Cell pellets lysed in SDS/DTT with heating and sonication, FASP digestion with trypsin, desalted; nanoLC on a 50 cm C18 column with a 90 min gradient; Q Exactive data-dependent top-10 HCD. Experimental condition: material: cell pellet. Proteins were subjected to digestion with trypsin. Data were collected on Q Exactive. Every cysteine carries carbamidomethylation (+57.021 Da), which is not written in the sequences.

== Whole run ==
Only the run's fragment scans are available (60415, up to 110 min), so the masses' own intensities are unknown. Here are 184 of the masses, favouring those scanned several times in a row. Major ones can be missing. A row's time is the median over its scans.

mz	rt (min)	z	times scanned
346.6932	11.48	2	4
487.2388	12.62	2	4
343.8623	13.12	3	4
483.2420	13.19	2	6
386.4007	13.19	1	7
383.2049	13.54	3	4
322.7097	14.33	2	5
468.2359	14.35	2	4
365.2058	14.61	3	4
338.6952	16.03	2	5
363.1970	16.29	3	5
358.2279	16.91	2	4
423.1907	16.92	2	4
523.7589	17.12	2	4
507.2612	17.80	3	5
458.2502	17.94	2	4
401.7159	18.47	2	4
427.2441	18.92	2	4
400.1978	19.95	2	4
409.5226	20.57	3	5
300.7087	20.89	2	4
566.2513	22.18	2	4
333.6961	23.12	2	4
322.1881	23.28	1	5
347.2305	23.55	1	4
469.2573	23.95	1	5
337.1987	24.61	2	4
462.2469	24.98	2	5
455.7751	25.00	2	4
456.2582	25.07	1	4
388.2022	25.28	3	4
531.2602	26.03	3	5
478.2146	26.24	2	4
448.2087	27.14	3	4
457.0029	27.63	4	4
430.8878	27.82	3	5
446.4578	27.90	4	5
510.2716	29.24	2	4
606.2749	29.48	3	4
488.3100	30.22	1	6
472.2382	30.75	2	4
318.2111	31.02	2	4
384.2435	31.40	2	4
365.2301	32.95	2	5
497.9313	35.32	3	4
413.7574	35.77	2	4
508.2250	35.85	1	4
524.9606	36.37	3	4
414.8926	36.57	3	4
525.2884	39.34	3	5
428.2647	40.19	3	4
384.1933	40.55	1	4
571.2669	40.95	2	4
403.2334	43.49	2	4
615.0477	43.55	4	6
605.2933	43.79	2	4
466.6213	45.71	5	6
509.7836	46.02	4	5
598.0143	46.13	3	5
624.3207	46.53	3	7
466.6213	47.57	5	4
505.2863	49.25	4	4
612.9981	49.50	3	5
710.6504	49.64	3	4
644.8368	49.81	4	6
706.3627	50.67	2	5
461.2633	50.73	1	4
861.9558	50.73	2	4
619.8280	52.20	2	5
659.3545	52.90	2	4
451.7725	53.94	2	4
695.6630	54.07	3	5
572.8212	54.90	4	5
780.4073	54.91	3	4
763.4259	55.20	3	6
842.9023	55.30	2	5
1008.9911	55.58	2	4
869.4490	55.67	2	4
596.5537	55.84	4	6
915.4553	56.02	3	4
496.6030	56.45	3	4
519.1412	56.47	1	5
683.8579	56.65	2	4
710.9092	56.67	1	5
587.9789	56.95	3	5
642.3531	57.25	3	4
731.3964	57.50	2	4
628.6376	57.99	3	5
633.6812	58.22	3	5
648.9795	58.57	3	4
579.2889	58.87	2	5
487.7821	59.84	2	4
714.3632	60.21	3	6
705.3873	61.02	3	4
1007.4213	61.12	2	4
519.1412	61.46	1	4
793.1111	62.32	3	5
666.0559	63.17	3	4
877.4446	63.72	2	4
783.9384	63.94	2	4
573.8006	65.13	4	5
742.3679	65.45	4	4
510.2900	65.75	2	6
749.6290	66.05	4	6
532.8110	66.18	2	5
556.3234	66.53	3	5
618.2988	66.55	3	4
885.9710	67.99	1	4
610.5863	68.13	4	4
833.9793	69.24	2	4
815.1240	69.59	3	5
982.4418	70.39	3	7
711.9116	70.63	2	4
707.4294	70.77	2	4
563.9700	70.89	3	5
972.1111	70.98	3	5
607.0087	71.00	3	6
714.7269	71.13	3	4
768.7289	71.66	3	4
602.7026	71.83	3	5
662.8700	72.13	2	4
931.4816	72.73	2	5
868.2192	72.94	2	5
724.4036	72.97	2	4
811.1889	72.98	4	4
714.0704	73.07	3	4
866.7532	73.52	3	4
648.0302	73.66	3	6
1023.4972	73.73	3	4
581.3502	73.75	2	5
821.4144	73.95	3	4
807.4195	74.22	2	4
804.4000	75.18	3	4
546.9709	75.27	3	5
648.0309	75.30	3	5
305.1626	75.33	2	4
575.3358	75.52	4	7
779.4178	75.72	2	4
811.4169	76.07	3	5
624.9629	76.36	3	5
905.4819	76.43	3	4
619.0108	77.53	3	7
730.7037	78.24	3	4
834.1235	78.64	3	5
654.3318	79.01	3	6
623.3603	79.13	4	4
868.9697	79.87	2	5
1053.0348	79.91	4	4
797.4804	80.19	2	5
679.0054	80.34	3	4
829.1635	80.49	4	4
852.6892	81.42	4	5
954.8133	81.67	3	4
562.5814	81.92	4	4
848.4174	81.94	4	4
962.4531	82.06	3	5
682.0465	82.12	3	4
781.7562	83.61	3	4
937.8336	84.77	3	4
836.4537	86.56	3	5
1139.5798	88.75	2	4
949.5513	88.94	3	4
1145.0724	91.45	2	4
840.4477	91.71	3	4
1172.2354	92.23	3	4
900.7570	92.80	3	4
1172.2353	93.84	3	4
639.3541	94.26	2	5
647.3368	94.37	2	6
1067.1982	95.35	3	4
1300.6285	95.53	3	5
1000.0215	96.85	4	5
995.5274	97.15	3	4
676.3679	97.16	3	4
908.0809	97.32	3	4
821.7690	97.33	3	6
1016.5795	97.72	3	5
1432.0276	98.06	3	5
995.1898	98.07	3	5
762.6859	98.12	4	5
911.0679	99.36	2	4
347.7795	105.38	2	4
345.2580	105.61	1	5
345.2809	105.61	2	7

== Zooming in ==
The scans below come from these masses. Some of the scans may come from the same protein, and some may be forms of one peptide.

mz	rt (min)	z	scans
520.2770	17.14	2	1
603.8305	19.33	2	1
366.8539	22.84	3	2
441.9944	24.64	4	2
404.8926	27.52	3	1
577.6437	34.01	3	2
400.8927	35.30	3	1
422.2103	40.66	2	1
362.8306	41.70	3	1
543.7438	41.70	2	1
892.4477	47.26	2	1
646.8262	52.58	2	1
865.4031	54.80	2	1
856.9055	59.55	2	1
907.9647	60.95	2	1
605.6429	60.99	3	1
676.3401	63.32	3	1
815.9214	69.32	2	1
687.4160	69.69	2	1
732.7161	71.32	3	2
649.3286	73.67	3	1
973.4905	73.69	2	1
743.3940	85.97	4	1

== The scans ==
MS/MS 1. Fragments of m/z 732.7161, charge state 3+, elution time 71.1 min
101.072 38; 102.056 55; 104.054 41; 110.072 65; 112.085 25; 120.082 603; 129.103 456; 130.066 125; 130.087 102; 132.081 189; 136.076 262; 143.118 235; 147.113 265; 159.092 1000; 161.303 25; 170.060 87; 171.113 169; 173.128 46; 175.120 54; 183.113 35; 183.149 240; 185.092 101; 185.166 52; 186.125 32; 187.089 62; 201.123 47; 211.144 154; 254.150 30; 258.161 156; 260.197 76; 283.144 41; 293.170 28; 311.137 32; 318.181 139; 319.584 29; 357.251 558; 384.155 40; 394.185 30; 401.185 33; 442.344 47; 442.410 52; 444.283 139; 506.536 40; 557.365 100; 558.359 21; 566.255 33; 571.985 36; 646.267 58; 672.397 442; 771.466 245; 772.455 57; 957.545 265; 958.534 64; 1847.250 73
Possible identities:
1. GLFYKEEDGSIWVDLSPIK 99%
Marked peaks: 159.092 W immonium; 120.082 F immonium; 357.251 y3; 129.103 y1-H2O; 672.397 y6; 957.545 y8; 147.113 y1; 136.076 Y immonium; 771.466 y7; 183.149 internal PI-CO; 143.118 a2; 171.113 b2; 211.144 internal PI; 444.283 y4; 318.181 b3; 130.087 y1-NH3; 185.092 internal SP; 557.365 y5; 260.197 y2; 102.056 E immonium; 201.123 internal SI; 173.128 internal SI-CO; 283.144 internal FY-CO; 183.113 internal SI-H2O; 401.185 internal WVD; 311.137 internal FY

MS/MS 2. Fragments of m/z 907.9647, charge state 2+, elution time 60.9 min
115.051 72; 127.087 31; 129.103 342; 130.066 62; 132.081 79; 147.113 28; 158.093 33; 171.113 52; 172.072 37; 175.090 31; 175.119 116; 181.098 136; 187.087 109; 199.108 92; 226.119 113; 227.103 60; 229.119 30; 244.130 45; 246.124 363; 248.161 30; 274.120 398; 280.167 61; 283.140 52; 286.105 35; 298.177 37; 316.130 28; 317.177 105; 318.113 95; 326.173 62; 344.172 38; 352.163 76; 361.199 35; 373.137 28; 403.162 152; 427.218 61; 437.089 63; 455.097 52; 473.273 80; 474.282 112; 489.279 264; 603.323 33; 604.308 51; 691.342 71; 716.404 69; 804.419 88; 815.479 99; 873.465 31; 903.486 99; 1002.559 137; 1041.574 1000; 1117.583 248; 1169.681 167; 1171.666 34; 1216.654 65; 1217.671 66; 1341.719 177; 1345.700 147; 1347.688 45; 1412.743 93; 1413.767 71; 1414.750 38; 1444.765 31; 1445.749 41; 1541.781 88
Possible identities:
1. SWEAGDKPEVLELWR 99%
Marked peaks: 1041.574 y8; 274.120 b2; 246.124 a2; 1341.719 y11; 1169.681 y9; 403.162 b3; 175.119 y1; 474.282 y3; 815.479 y6; 1412.743 y12; 199.108 internal PE-CO; 1541.781 y13; 716.404 y5; 326.173 internal PEV; 227.103 internal PE; 244.130 internal DK; 344.172 y2-NH3; 361.199 y2; 603.323 y4; 158.093 y1-NH3; 229.119 internal EV; 316.130 internal WE; 373.137 internal EAGD
Probably mixed in: GNPTVEVDVVLSDGSLGR, charge 2, m/z 907.47; its peaks: 172.072 b2; 489.279 y5; 604.308 y6; 691.342 y7; 804.419 y8; 903.486 y9; 1002.559 y10; 1117.583 y11; 1216.654 y12; 1345.700 y13; 1444.765 y14

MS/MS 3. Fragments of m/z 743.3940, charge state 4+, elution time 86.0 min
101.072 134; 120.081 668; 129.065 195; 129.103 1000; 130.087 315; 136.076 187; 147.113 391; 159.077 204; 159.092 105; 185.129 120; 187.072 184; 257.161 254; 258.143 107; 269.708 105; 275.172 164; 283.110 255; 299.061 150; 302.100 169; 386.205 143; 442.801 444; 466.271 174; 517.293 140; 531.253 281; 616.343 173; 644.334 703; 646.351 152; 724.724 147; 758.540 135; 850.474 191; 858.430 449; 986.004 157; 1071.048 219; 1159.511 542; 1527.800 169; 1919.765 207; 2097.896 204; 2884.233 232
Possible identities:
1. SREGTIVDADDLINSLRDVALAEIEQK 90%
Marked peaks: 129.103 y1-H2O; 644.334 b6; 1159.511 b11; 858.430 b8; 147.113 y1; 130.087 y1-NH3; 531.253 b5; 257.161 y2-H2O; 1071.048 b20^2; 616.343 a6; 302.100 internal DAD; 275.172 y2; 986.004 b18^2; 646.351 y5; 386.205 y3-H2O; 517.293 y4; 101.072 Q immonium; 258.143 y2-NH3

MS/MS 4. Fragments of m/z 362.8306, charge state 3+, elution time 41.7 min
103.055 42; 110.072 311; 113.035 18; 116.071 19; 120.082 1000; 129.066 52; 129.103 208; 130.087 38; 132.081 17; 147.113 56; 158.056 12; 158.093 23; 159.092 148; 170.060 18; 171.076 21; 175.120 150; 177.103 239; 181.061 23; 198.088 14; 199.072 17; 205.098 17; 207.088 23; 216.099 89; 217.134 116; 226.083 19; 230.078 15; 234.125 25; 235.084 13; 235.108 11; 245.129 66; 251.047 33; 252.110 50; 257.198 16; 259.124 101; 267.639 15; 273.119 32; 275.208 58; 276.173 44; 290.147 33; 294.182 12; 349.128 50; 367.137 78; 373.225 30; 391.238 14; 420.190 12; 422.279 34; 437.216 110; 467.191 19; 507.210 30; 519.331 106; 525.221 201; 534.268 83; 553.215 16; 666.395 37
Possible identities:
1. HNDWPFDR 99%
Marked peaks: 120.082 F immonium; 110.072 H immonium; 525.221 a4; 175.120 y1; 159.092 W immonium; 217.134 internal PF-CO; 437.216 y3; 259.124 y4-NH3^2; 534.268 y4; 367.137 b3; 245.129 internal PF; 252.110 b2; 349.128 b3-H2O; 290.147 y2; 273.119 y2-NH3; 158.093 y1-NH3; 553.215 b4; 230.078 internal ND; 267.639 y4^2; 235.084 b2-NH3; 420.190 y3-NH3

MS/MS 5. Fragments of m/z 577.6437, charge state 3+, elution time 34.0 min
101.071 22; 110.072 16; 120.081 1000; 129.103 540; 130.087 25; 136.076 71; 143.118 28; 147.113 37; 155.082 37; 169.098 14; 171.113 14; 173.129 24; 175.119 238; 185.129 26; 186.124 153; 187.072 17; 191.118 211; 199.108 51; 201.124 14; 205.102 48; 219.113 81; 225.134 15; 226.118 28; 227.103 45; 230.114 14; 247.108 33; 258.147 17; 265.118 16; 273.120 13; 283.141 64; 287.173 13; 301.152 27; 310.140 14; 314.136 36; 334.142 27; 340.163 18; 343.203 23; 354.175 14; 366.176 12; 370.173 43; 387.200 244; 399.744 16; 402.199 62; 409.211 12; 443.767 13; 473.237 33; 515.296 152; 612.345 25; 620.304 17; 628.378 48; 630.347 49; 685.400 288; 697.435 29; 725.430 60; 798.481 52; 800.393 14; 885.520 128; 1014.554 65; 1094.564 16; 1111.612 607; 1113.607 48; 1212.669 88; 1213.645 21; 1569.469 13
Possible identities:
1. FADGKTPESLGIKPDR 99%
Marked peaks: 120.081 F immonium; 1111.612 y10; 685.400 y6; 387.200 y3; 175.119 y1; 191.118 a2; 186.124 internal GK; 515.296 y4; 885.520 y8; 1212.669 y11; 219.113 b2; 1014.554 y9; 402.199 internal DGKT; 798.481 y7; 199.108 internal TP; 628.378 y5; 227.103 internal PE; 370.173 y3-NH3; 314.136 internal PES; 143.118 internal LG-CO; 301.152 internal DGK; 334.142 b3; 173.129 internal SL-CO; 343.203 y6^2; 620.304 b6; 258.147 y4^2; 187.072 internal AD; 399.744 y7^2; 171.113 internal LG; 201.124 internal SL; 287.173 internal GKT; 273.120 y2-NH3

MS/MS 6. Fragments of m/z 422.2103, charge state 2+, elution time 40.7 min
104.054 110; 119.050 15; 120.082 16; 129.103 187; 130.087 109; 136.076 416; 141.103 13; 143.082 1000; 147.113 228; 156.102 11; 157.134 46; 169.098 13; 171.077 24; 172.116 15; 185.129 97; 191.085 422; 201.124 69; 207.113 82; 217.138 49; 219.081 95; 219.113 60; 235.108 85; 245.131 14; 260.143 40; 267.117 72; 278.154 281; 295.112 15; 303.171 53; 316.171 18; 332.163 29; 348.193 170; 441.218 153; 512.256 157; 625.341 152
Possible identities:
1. SMLAYMK 99%
Marked peaks: 191.085 a2; 136.076 Y immonium; 278.154 y2; 147.113 y1; 129.103 y1-H2O; 348.193 internal LAY; 512.256 y4; 441.218 y3; 625.341 y5; 104.054 M immonium; 130.087 y1-NH3; 185.129 internal LA; 219.081 b2; 235.108 internal AY; 207.113 internal AY-CO; 267.117 internal YM-CO; 217.138 internal ML-CO; 157.134 internal LA-CO; 260.143 y2-H2O; 332.163 b3; 316.171 internal MLA; 295.112 internal YM; 245.131 internal ML

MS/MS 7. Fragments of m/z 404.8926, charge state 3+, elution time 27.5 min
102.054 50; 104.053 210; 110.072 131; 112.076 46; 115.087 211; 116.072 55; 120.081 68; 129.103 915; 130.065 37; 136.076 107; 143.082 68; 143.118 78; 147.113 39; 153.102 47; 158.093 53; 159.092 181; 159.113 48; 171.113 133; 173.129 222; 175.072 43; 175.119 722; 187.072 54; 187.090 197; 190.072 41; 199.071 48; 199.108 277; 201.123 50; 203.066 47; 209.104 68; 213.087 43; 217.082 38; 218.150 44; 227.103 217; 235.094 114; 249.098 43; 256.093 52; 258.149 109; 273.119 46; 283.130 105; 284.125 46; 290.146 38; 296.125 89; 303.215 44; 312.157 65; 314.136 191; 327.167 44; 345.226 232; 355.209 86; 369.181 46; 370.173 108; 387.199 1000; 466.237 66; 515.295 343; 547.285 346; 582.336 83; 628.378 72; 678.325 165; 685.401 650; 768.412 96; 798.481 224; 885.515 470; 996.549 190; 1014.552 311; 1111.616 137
Against scan 5, this peptide measures about 518.25 Da lighter. Recurring here: scan 5's y4, y4^2, y5, y6, y7, y8, y9 and y10.
Possible identities:
1. TPESLGIKPDR 99%
Marked peaks: 387.199 y3; 175.119 y1; 685.401 y6; 885.515 y8; 515.295 y4; 1014.552 y9; 199.108 b2; 798.481 y7; 173.129 internal SL-CO; 227.103 internal PE; 314.136 internal PES; 996.549 y9-H2O; 1111.616 y10; 171.113 a2; 258.149 y4^2; 370.173 y3-NH3; 296.125 internal PES-H2O; 628.378 y5; 158.093 y1-NH3; 201.123 internal SL; 102.054 E immonium; 199.071 internal ES-H2O; 273.119 y2-NH3; 213.087 internal PD; 290.146 y2; 217.082 internal ES

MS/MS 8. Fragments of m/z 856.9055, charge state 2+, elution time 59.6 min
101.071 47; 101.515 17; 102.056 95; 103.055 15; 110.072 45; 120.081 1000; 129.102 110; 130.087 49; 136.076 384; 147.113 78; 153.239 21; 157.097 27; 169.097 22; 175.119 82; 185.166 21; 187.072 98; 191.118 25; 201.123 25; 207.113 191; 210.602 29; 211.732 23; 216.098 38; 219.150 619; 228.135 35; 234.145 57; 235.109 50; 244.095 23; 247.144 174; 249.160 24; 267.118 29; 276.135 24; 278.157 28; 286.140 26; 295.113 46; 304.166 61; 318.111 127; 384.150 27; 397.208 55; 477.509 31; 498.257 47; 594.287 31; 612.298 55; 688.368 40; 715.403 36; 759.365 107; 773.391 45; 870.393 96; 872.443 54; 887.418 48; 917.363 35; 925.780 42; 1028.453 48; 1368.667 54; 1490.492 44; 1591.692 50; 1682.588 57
Possible identities:
1. FVGEMYVQFNTYSK 99%
Marked peaks: 120.081 F immonium; 219.150 a2; 136.076 Y immonium; 247.144 b2; 318.111 internal GEM; 129.102 y1-H2O; 759.365 y6; 187.072 internal GE; 870.393 y7-NH3; 102.056 E immonium; 147.113 y1; 304.166 b3; 234.145 y2; 397.208 y3; 612.298 y5; 130.087 y1-NH3; 887.418 y7; 101.071 Q immonium; 498.257 y4; 295.113 internal MY; 216.098 internal NT; 228.135 internal VQ; 594.287 y5-H2O; 267.118 internal MY-CO; 157.097 internal VG; 286.140 internal VGE; 276.135 internal QF

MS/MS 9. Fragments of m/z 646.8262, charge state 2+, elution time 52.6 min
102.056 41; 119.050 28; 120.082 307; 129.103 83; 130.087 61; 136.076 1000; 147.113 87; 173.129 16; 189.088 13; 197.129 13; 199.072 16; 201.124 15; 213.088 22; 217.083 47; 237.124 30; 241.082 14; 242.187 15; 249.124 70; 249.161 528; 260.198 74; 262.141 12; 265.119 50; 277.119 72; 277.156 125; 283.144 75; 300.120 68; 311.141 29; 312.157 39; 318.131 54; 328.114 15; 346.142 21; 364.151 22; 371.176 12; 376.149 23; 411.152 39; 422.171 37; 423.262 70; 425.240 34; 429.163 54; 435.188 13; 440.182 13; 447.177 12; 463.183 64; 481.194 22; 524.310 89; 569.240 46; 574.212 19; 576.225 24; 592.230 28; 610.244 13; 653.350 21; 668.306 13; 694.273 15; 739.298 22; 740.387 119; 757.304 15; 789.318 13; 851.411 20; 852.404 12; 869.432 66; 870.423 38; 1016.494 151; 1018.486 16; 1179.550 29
Possible identities:
1. LYFESETYLK 99%
Marked peaks: 136.076 Y immonium; 249.161 a2; 120.082 F immonium; 1016.494 y8; 277.156 b2; 740.387 y6; 524.310 y4; 147.113 y1; 129.103 y1-H2O; 283.144 internal YF-CO; 260.198 y2; 277.119 internal FE; 423.262 y3; 249.124 internal FE-CO; 300.120 internal SET-H2O; 869.432 y7; 130.087 y1-NH3; 318.131 internal SET; 265.119 internal TY; 217.083 internal ES; 102.056 E immonium; 237.124 internal TY-CO; 1179.550 y9; 311.141 internal YF; 481.194 internal SETY; 364.151 internal FES; 653.350 y5; 346.142 internal FES-H2O; 851.411 y7-H2O; 199.072 internal ES-H2O; 242.187 y2-H2O; 440.182 internal YFE; 189.088 internal ES-CO; 447.177 internal ESET; 852.404 y7-NH3
Probably mixed in: IPVDIQEEGSTTVFCDK, charge 3, m/z 646.65; its peaks: 262.141 y2; 422.171 y3; 425.240 b4; 569.240 y4; 668.306 y5

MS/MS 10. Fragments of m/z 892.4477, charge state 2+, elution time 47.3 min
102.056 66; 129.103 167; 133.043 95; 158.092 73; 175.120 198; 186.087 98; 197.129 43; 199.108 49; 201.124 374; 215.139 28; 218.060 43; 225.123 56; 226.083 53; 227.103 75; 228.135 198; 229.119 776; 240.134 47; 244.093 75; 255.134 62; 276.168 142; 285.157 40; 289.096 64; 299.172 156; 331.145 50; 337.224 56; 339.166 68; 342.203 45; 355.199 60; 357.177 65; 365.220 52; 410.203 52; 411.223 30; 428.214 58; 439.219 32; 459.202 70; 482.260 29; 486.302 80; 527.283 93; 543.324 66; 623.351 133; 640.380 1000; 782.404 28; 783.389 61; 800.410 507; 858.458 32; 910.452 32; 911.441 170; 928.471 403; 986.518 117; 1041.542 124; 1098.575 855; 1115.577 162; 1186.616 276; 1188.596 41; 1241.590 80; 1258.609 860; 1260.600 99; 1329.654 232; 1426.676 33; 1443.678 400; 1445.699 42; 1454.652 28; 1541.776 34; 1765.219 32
Possible identities:
1. ENPEKAEQEAQELLR 90%
Marked peaks: 640.380 y5-H2O; 1186.616 y10; 175.120 y1; 1115.577 y9; 986.518 y8; 244.093 b2; 158.092 y1-NH3; 102.056 a1; 355.199 internal PEK; 226.083 b2-H2O; 858.458 y7
Probably mixed in: VEINACGLQCPGPITR, charge 2, m/z 892.95; its peaks: 229.119 b2; 276.168 y2; 342.203 b3; 486.302 y4; 527.283 b5; 543.324 y5; 800.410 y7; 928.471 y8; 1098.575 y10; 1258.609 y11; 1443.678 y13

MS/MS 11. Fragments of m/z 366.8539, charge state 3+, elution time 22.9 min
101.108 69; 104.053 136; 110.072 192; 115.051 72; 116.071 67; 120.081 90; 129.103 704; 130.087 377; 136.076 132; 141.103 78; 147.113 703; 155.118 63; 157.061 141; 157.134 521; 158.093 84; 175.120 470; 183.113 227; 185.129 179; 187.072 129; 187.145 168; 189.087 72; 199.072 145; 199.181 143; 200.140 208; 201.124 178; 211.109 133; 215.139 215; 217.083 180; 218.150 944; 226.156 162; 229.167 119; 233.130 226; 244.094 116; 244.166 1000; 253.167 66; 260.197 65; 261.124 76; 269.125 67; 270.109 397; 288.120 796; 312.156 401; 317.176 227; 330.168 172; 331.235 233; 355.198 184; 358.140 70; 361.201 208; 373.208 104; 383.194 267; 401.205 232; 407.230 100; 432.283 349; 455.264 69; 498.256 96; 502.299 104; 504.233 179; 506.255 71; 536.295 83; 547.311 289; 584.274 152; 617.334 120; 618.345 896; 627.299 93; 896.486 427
Possible identities:
1. SDIREHWR 90%
Marked peaks: 175.120 y1; 896.486 y6; 383.194 y5-H2O^2; 361.201 y2; 110.072 H immonium; 584.274 b5-NH3; 498.256 y3; 627.299 y4; 158.093 y1-NH3; 506.255 y7^2

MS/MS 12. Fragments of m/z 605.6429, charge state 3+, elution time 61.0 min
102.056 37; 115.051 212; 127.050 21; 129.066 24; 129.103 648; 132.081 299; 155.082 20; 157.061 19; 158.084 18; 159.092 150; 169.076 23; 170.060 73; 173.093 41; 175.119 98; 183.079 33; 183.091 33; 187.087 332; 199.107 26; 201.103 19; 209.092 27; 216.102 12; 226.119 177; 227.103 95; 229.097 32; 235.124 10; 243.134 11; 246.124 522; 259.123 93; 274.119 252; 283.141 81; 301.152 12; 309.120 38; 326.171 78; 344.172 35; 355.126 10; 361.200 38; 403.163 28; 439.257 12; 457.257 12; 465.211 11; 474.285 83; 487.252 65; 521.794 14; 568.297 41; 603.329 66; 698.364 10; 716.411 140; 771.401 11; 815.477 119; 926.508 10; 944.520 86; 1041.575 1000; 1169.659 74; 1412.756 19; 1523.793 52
Same neutral mass as scan 2, in a different charge state and at about the same time. Shared peaks include that scan's y2, y3, y4, y5, y6, y8, y9 and y12.
Possible identities:
1. SWEAGDKPEVLELWR 98%
Marked peaks: 1041.575 y8; 246.124 a2; 274.119 b2; 159.092 W immonium; 716.411 y5; 815.477 y6; 175.119 y1; 227.103 internal PE; 944.520 y7; 474.285 y3; 326.171 internal PEV; 1169.659 y9; 603.329 y4; 1523.793 y13-H2O; 568.297 internal PEVLE; 361.200 y2; 102.056 E immonium; 344.172 y2-NH3; 403.163 b3; 209.092 internal PE-H2O; 199.107 internal PE-CO; 129.066 internal AG; 1412.756 y12; 301.152 internal GDK; 439.257 internal PEVL; 457.257 y3-NH3; 243.134 internal LE; 771.401 y13^2; 698.364 y12-NH3^2; 926.508 y7-H2O

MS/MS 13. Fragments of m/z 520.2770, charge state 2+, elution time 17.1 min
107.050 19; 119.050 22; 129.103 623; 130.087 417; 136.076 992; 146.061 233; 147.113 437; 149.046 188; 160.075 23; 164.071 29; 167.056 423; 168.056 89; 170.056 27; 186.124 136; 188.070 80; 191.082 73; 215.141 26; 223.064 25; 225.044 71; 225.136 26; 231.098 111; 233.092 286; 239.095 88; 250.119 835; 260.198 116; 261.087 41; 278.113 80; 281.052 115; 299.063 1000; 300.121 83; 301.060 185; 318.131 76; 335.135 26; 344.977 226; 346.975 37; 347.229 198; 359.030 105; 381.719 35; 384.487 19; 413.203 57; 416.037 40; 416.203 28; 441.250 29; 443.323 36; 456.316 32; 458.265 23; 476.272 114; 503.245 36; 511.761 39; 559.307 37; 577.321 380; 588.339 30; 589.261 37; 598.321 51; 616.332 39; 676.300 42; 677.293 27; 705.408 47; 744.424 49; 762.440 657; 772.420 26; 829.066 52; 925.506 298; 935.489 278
Possible identities:
1. NYGKTESLK 99%
Marked peaks: 136.076 Y immonium; 250.119 a2; 762.440 y7; 129.103 y1-H2O; 147.113 y1; 130.087 y1-NH3; 577.321 y5; 925.506 y8; 347.229 y3; 186.124 internal GK; 260.198 y2; 476.272 y4; 231.098 internal TE; 300.121 internal TES-H2O; 278.113 b2; 318.131 internal TES; 744.424 y7-H2O; 705.408 y6; 676.300 b6-NH3; 261.087 b2-NH3; 511.761 precursor-NH3^2; 559.307 y5-H2O; 381.719 y7^2; 335.135 b3; 458.265 y4-H2O

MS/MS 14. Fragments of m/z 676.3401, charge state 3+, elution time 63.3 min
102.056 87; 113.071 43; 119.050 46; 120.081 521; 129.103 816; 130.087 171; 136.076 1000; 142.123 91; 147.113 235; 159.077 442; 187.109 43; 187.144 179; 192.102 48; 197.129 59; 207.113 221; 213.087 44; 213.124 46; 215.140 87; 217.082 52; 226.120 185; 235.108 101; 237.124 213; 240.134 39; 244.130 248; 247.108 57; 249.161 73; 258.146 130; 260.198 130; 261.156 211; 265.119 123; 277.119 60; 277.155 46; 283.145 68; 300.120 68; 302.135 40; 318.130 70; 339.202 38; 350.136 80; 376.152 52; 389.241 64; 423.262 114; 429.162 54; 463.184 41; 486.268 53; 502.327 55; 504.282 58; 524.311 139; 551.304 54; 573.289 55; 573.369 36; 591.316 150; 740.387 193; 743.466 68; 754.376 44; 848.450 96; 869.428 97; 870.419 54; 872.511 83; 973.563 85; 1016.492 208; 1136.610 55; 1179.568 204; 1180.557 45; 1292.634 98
Relative to scan 9, the neutral mass is about 734.36 Da heavier. Recurring here: that scan's y1, y2, y3, y4, y6, y7, y8 and y9.
Possible identities:
1. TGVSFDKLYFESETYLK 99%
Marked peaks: 136.076 Y immonium; 129.103 y1-H2O; 120.081 F immonium; 159.077 b2; 244.130 internal DK; 147.113 y1; 207.113 internal SF-CO; 237.124 internal TY-CO; 1016.492 y8; 1179.568 y9; 740.387 y6; 130.087 y1-NH3; 524.311 y4; 258.146 b3; 260.198 y2; 265.119 internal TY; 423.262 y3; 235.108 internal SF; 1292.634 y10; 869.428 y7; 848.450 b8; 102.056 E immonium; 350.136 internal SFD; 249.161 internal LY-CO; 318.130 internal SET; 300.120 internal SET-H2O; 277.119 internal FE; 504.282 internal FDKL; 247.108 internal TY-H2O; 217.082 internal ES; 277.155 internal LY; 187.109 internal VS; 240.134 b3-H2O
Probably mixed in: ITYTEAVALLEK, charge 2, m/z 675.88; its peaks: 215.140 b2; 389.241 y3; 502.327 y4; 743.466 y7; 872.511 y8; 973.563 y9

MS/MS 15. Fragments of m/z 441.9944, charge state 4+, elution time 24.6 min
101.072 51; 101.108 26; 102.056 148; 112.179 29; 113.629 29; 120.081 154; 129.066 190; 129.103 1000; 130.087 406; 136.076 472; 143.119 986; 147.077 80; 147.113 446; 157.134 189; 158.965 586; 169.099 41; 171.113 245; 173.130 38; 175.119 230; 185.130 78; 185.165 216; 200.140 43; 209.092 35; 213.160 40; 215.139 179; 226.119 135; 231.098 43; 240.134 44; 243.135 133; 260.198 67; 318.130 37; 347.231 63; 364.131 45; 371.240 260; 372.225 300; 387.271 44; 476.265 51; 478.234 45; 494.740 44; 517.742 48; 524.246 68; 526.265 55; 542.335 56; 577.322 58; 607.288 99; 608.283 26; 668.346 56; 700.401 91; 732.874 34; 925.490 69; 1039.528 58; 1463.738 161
Against scan 13, the neutral mass is about 725.41 Da heavier. The peaks in common include that scan's y1, y2, y3, y4, y5 and y8.
Possible identities:
1. AVIEQGKNYGKTESLK 99%
Marked peaks: 129.103 y1-H2O; 143.119 a2; 136.076 Y immonium; 147.113 y1; 130.087 y1-NH3; 171.113 b2; 1463.738 y13-H2O; 102.056 E immonium; 925.490 y8; 260.198 y2; 347.231 y3; 577.322 y5; 1039.528 y9; 668.346 y12-NH3^2; 101.072 Q immonium; 476.265 y4; 318.130 internal TES; 732.874 y13-NH3^2; 101.108 K immonium

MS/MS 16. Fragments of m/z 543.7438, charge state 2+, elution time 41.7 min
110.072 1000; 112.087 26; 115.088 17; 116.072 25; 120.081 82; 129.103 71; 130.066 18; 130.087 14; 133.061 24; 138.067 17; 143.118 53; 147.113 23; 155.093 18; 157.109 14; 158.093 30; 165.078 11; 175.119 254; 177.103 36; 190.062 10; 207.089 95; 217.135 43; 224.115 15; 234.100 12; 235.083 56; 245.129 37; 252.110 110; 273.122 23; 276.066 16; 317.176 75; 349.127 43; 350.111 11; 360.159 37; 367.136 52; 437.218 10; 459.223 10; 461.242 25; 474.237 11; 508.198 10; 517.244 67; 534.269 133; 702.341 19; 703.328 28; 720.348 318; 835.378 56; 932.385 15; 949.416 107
The same neutral mass as scan 4, in a different charge state and at about the same time. Shared peaks include that scan's b2, b3, y1, y3 and y4.
Possible identities:
1. HNDWPFDR 99%
Marked peaks: 110.072 H immonium; 720.348 y5; 175.119 y1; 534.269 y4; 252.110 b2; 949.416 y7; 120.081 F immonium; 517.244 y4-NH3; 235.083 b2-NH3; 835.378 y6; 367.136 b3; 349.127 b3-H2O; 217.135 internal PF-CO; 360.159 internal PFD; 245.129 internal PF; 158.093 y1-NH3; 703.328 y5-NH3; 112.087 R-NH3 immonium; 273.122 y2-NH3; 702.341 y5-H2O; 224.115 a2; 932.385 y7-NH3; 157.109 y1-H2O; 234.100 b2-H2O; 350.111 b3-NH3; 437.218 y3

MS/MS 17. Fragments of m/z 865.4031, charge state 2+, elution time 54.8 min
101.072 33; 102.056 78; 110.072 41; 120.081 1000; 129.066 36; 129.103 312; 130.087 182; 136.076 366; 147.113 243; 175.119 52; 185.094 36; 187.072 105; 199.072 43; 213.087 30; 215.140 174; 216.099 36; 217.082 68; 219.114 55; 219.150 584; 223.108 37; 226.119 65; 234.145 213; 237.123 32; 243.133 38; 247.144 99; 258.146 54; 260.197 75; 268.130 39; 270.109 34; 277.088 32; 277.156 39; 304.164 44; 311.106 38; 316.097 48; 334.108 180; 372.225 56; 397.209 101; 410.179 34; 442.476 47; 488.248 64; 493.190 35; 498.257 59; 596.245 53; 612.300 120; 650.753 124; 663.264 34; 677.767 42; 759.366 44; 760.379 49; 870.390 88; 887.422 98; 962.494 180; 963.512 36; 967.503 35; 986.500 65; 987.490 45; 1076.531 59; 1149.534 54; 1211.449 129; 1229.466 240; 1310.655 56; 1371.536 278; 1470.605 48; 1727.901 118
Possible identities:
1. FVGEM[+15.9949]YVQFNTYSK selected as M+1 99%
Marked peaks: 120.081 F immonium; 219.150 a2; 136.076 Y immonium; 129.103 y1-H2O; 147.113 y1; 234.145 y2; 130.087 y1-NH3; 334.108 internal GEM[+15.9949]; 612.300 y5; 187.072 internal GE; 397.209 y3; 247.144 b2; 887.422 y7; 102.056 E immonium; 986.500 y8; 498.257 y4; 316.097 internal GEM[+15.9949]-H2O; 759.366 y6; 304.164 b3; 311.106 internal M[+15.9949]Y; 216.099 internal NT; 101.072 Q immonium; 277.088 internal EM[+15.9949]

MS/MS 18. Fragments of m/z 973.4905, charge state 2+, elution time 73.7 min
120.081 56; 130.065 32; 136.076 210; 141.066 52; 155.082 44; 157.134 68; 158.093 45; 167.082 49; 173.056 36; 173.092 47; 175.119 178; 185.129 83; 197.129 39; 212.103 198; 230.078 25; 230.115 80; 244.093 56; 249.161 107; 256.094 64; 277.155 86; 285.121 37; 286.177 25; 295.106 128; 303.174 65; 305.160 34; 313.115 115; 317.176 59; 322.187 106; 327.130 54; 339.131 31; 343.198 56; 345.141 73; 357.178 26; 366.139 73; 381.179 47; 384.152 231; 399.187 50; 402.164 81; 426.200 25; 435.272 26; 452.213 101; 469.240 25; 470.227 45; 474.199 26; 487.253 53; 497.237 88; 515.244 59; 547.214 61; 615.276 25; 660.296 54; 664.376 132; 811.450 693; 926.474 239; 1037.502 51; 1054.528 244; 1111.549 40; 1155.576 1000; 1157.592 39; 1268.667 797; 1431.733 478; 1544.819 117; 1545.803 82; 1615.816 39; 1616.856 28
Possible identities:
1. GDGTALYITQDFGTAIFR 99%
Marked peaks: 1155.576 y10; 1268.667 y11; 811.450 y7; 1431.733 y12; 1054.528 y9; 926.474 y8; 384.152 b5-H2O; 136.076 Y immonium; 212.103 internal TQ-H2O; 175.119 y1; 664.376 y6; 1544.819 y13; 313.115 b4-H2O; 249.161 internal LY-CO; 322.187 y2; 497.237 b6-H2O; 277.155 internal LY; 185.129 internal AL; 402.164 b5; 230.115 internal TQ; 345.141 internal TQD; 157.134 internal AL-CO; 515.244 b6; 343.198 internal ITQ; 244.093 internal QD; 120.081 F immonium; 660.296 b7-H2O; 327.130 internal TQD-H2O; 487.253 a6; 1037.502 y9-NH3; 173.092 internal TA; 158.093 y1-NH3; 155.082 internal TA-H2O; 173.056 b2; 305.160 y2-NH3; 435.272 y3; 230.078 b3; 286.177 internal TAL

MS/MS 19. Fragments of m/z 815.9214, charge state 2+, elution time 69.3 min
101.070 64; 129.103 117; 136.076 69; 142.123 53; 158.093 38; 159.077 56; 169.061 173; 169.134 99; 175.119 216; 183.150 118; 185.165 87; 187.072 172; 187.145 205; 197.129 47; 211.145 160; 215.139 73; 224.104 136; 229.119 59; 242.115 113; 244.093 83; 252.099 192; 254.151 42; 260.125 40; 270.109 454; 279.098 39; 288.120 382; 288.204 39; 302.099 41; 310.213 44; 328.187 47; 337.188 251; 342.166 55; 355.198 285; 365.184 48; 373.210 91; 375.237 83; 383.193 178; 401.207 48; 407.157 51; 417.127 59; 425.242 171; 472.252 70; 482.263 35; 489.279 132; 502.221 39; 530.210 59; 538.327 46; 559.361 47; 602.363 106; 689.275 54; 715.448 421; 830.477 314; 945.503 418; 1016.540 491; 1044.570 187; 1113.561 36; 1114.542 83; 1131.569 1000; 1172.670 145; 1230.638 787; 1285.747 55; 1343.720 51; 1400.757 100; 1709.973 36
Possible identities:
1. EGTIVDADDLINSLR 99%
Marked peaks: 1131.569 y10; 1230.638 y11; 1016.540 y9; 270.109 b3-H2O; 715.448 y6; 945.503 y8; 288.120 b3; 830.477 y7; 175.119 y1; 383.193 b4-H2O; 169.061 b2-H2O; 187.072 b2; 489.279 y4; 602.363 y5; 373.210 a4; 375.237 y3; 1114.542 y10-NH3; 472.252 y4-NH3; 229.119 internal DL; 417.127 internal DADD; 159.077 a2; 1343.720 y12; 401.207 b4; 328.187 internal IVD; 302.099 internal DAD; 260.125 a3; 288.204 y2; 158.093 y1-NH3; 1113.561 y10-H2O; 482.263 b5-H2O
Probably mixed in: LTQDYLPLVDIKVEGAEALVTR, charge 3, m/z 815.12; its peaks: 215.139 b2; 559.361 y5; 1044.570 y10; 1172.670 y11; 1285.747 y12

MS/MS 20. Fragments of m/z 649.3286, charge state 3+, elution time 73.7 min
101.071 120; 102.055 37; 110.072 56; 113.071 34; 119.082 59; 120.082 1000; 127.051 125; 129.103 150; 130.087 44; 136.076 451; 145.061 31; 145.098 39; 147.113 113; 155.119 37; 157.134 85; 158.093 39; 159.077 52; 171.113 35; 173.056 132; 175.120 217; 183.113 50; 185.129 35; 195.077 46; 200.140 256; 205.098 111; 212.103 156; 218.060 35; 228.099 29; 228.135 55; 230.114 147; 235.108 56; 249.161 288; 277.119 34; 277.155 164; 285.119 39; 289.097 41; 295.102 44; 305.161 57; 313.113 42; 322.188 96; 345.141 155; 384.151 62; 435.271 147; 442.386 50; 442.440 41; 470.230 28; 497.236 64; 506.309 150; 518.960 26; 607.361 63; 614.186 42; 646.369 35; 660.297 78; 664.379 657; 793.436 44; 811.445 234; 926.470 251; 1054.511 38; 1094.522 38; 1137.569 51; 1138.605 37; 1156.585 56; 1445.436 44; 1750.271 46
Same neutral mass as scan 18, in a different charge state and at about the same time. The peaks in common include scan 18's b2, y1, y2, y3, y6, y7 and y8.
Possible identities:
1. GDGTALYITQDFGTAIFR 99%
Marked peaks: 120.082 F immonium; 664.379 y6; 136.076 Y immonium; 249.161 internal LY-CO; 926.470 y8; 811.445 y7; 175.120 y1; 277.155 internal LY; 212.103 internal TQ-H2O; 345.141 internal TQD; 506.309 y4; 230.114 internal TQ; 435.271 y3; 173.056 b2; 101.071 Q immonium; 205.098 internal FG; 322.188 y2; 157.134 internal AL-CO; 660.297 b7-H2O; 497.236 b6-H2O; 607.361 y5; 384.151 b5-H2O; 305.161 y2-NH3; 159.077 internal GT; 1137.569 y10-H2O; 793.436 y7-H2O; 313.113 b4-H2O; 158.093 y1-NH3; 185.129 internal AL; 646.369 y6-H2O; 145.061 a2

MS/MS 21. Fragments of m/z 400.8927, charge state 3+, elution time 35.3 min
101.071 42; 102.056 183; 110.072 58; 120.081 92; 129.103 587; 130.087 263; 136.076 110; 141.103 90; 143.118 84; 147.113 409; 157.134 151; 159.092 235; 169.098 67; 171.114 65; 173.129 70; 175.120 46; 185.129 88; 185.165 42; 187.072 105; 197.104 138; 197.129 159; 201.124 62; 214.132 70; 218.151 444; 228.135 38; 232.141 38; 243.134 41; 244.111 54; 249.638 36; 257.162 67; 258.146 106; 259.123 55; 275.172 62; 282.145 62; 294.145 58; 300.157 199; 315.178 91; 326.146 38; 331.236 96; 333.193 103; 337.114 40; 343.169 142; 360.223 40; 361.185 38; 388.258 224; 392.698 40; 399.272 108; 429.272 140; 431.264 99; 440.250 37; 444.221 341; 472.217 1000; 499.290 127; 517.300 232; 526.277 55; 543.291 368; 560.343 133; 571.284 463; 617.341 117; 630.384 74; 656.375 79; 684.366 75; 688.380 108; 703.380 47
Possible identities:
1. GREEVLEGLAK 99%
Marked peaks: 472.217 b4; 129.103 y1-H2O; 571.284 b5; 218.151 y2; 147.113 y1; 543.291 a5; 444.221 a4; 130.087 y1-NH3; 517.300 y5; 388.258 y4; 300.157 internal LEG; 102.056 E immonium; 157.134 internal LA-CO; 343.169 b3; 197.104 b2-NH3; 499.290 y5-H2O; 187.072 internal EG; 331.236 y3; 315.178 a3; 185.129 internal LA; 143.118 internal GL-CO; 656.375 a6; 684.366 b6; 630.384 y6; 214.132 b2; 171.114 internal GL; 282.145 internal LEG-H2O; 201.124 y2-NH3; 243.134 internal LE; 326.146 b3-NH3

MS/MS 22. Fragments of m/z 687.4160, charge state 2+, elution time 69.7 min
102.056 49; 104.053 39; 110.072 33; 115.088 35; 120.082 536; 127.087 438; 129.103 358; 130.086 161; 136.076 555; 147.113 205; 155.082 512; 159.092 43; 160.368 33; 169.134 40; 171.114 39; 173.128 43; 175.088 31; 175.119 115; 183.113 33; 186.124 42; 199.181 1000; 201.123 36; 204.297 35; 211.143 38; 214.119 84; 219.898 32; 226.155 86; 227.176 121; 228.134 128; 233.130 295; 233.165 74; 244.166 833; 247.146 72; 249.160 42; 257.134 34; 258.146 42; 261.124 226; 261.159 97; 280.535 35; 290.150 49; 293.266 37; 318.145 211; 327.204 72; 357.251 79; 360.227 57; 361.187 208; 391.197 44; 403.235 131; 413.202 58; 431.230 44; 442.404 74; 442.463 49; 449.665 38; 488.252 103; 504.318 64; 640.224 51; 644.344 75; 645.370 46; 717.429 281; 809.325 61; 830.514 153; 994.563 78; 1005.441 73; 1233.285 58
Possible identities:
1. IIGPYINVFLPK 99%
Marked peaks: 199.181 a2; 244.166 y2; 136.076 Y immonium; 120.082 F immonium; 155.082 internal GP; 127.087 internal GP-CO; 129.103 y1-H2O; 233.130 internal PY-CO; 717.429 y6; 261.124 internal PY; 318.145 internal GPY; 361.187 internal NVF; 147.113 y1; 130.086 y1-NH3; 830.514 y7; 228.134 internal IN; 227.176 b2; 488.252 internal PYIN; 261.159 internal FL; 226.155 y2-H2O; 214.119 internal NV; 357.251 y3; 233.165 internal FL-CO; 247.146 internal VF; 327.204 internal INV; 504.318 y4; 360.227 internal VFL; 391.197 internal YIN; 431.230 internal IGPY; 186.124 internal NV-CO; 171.114 internal IG; 211.143 internal LP

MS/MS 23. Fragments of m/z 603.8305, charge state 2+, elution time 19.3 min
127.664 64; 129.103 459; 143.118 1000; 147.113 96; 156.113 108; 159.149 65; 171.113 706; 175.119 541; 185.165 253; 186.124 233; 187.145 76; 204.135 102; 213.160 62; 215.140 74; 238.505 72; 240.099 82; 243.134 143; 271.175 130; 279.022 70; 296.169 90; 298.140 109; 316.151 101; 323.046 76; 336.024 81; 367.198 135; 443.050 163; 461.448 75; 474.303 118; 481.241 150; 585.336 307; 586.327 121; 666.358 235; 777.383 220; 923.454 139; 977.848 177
Possible identities:
1. AVIEQGKNYGK 99%
Marked peaks: 143.118 a2; 171.113 b2; 129.103 y1-H2O; 185.165 internal VI-CO; 666.358 y6; 186.124 y2-H2O; 777.383 y7-NH3; 481.241 y4; 243.134 internal IE; 923.454 y8; 367.198 y3; 204.135 y2; 147.113 y1; 215.140 internal IE-CO; 213.160 internal VI

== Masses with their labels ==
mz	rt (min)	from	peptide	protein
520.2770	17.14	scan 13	NYGKTESLK	argS
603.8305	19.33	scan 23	AVIEQGKNYGK	argS
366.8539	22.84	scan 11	SDIREHWR	argS
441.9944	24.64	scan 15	AVIEQGKNYGKTESLK	argS
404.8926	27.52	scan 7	TPESLGIKPDR	argS
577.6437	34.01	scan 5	FADGKTPESLGIKPDR	argS
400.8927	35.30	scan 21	GREEVLEGLAK	argS
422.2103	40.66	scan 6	SMLAYMK	argS
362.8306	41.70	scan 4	HNDWPFDR	argS
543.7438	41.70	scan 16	HNDWPFDR	argS
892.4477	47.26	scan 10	ENPEKAEQEAQELLR	argS
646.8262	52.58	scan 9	LYFESETYLK	argS
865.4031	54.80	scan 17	FVGEM[+15.9949]YVQFNTYSK selected as M+1	argS
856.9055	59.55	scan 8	FVGEMYVQFNTYSK	argS
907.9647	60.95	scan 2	SWEAGDKPEVLELWR	argS
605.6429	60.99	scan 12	SWEAGDKPEVLELWR	argS
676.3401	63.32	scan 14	TGVSFDKLYFESETYLK	argS
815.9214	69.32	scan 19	EGTIVDADDLINSLR	argS
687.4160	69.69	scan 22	IIGPYINVFLPK	argS
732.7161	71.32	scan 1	GLFYKEEDGSIWVDLSPIK	argS
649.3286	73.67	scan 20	GDGTALYITQDFGTAIFR	argS
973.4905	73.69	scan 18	GDGTALYITQDFGTAIFR	argS
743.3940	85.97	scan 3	SREGTIVDADDLINSLRDVALAEIEQK	argS

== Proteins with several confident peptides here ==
- Scans 1, 2, 3, 4, 5, 6, 7, 8, 9, 10, 11, 12, 13, 14, 15, 16, 17, 18, 19, 20, 21, 22 and 23: 19 peptides of Arginine--tRNA ligase (argS, A0AAE6IVN8, Treponema phagedenis). These scans cover residues 2-9, 85-96, 106-121, 179-245, 262-308, 317-342 and 390-416 of its 590 residues.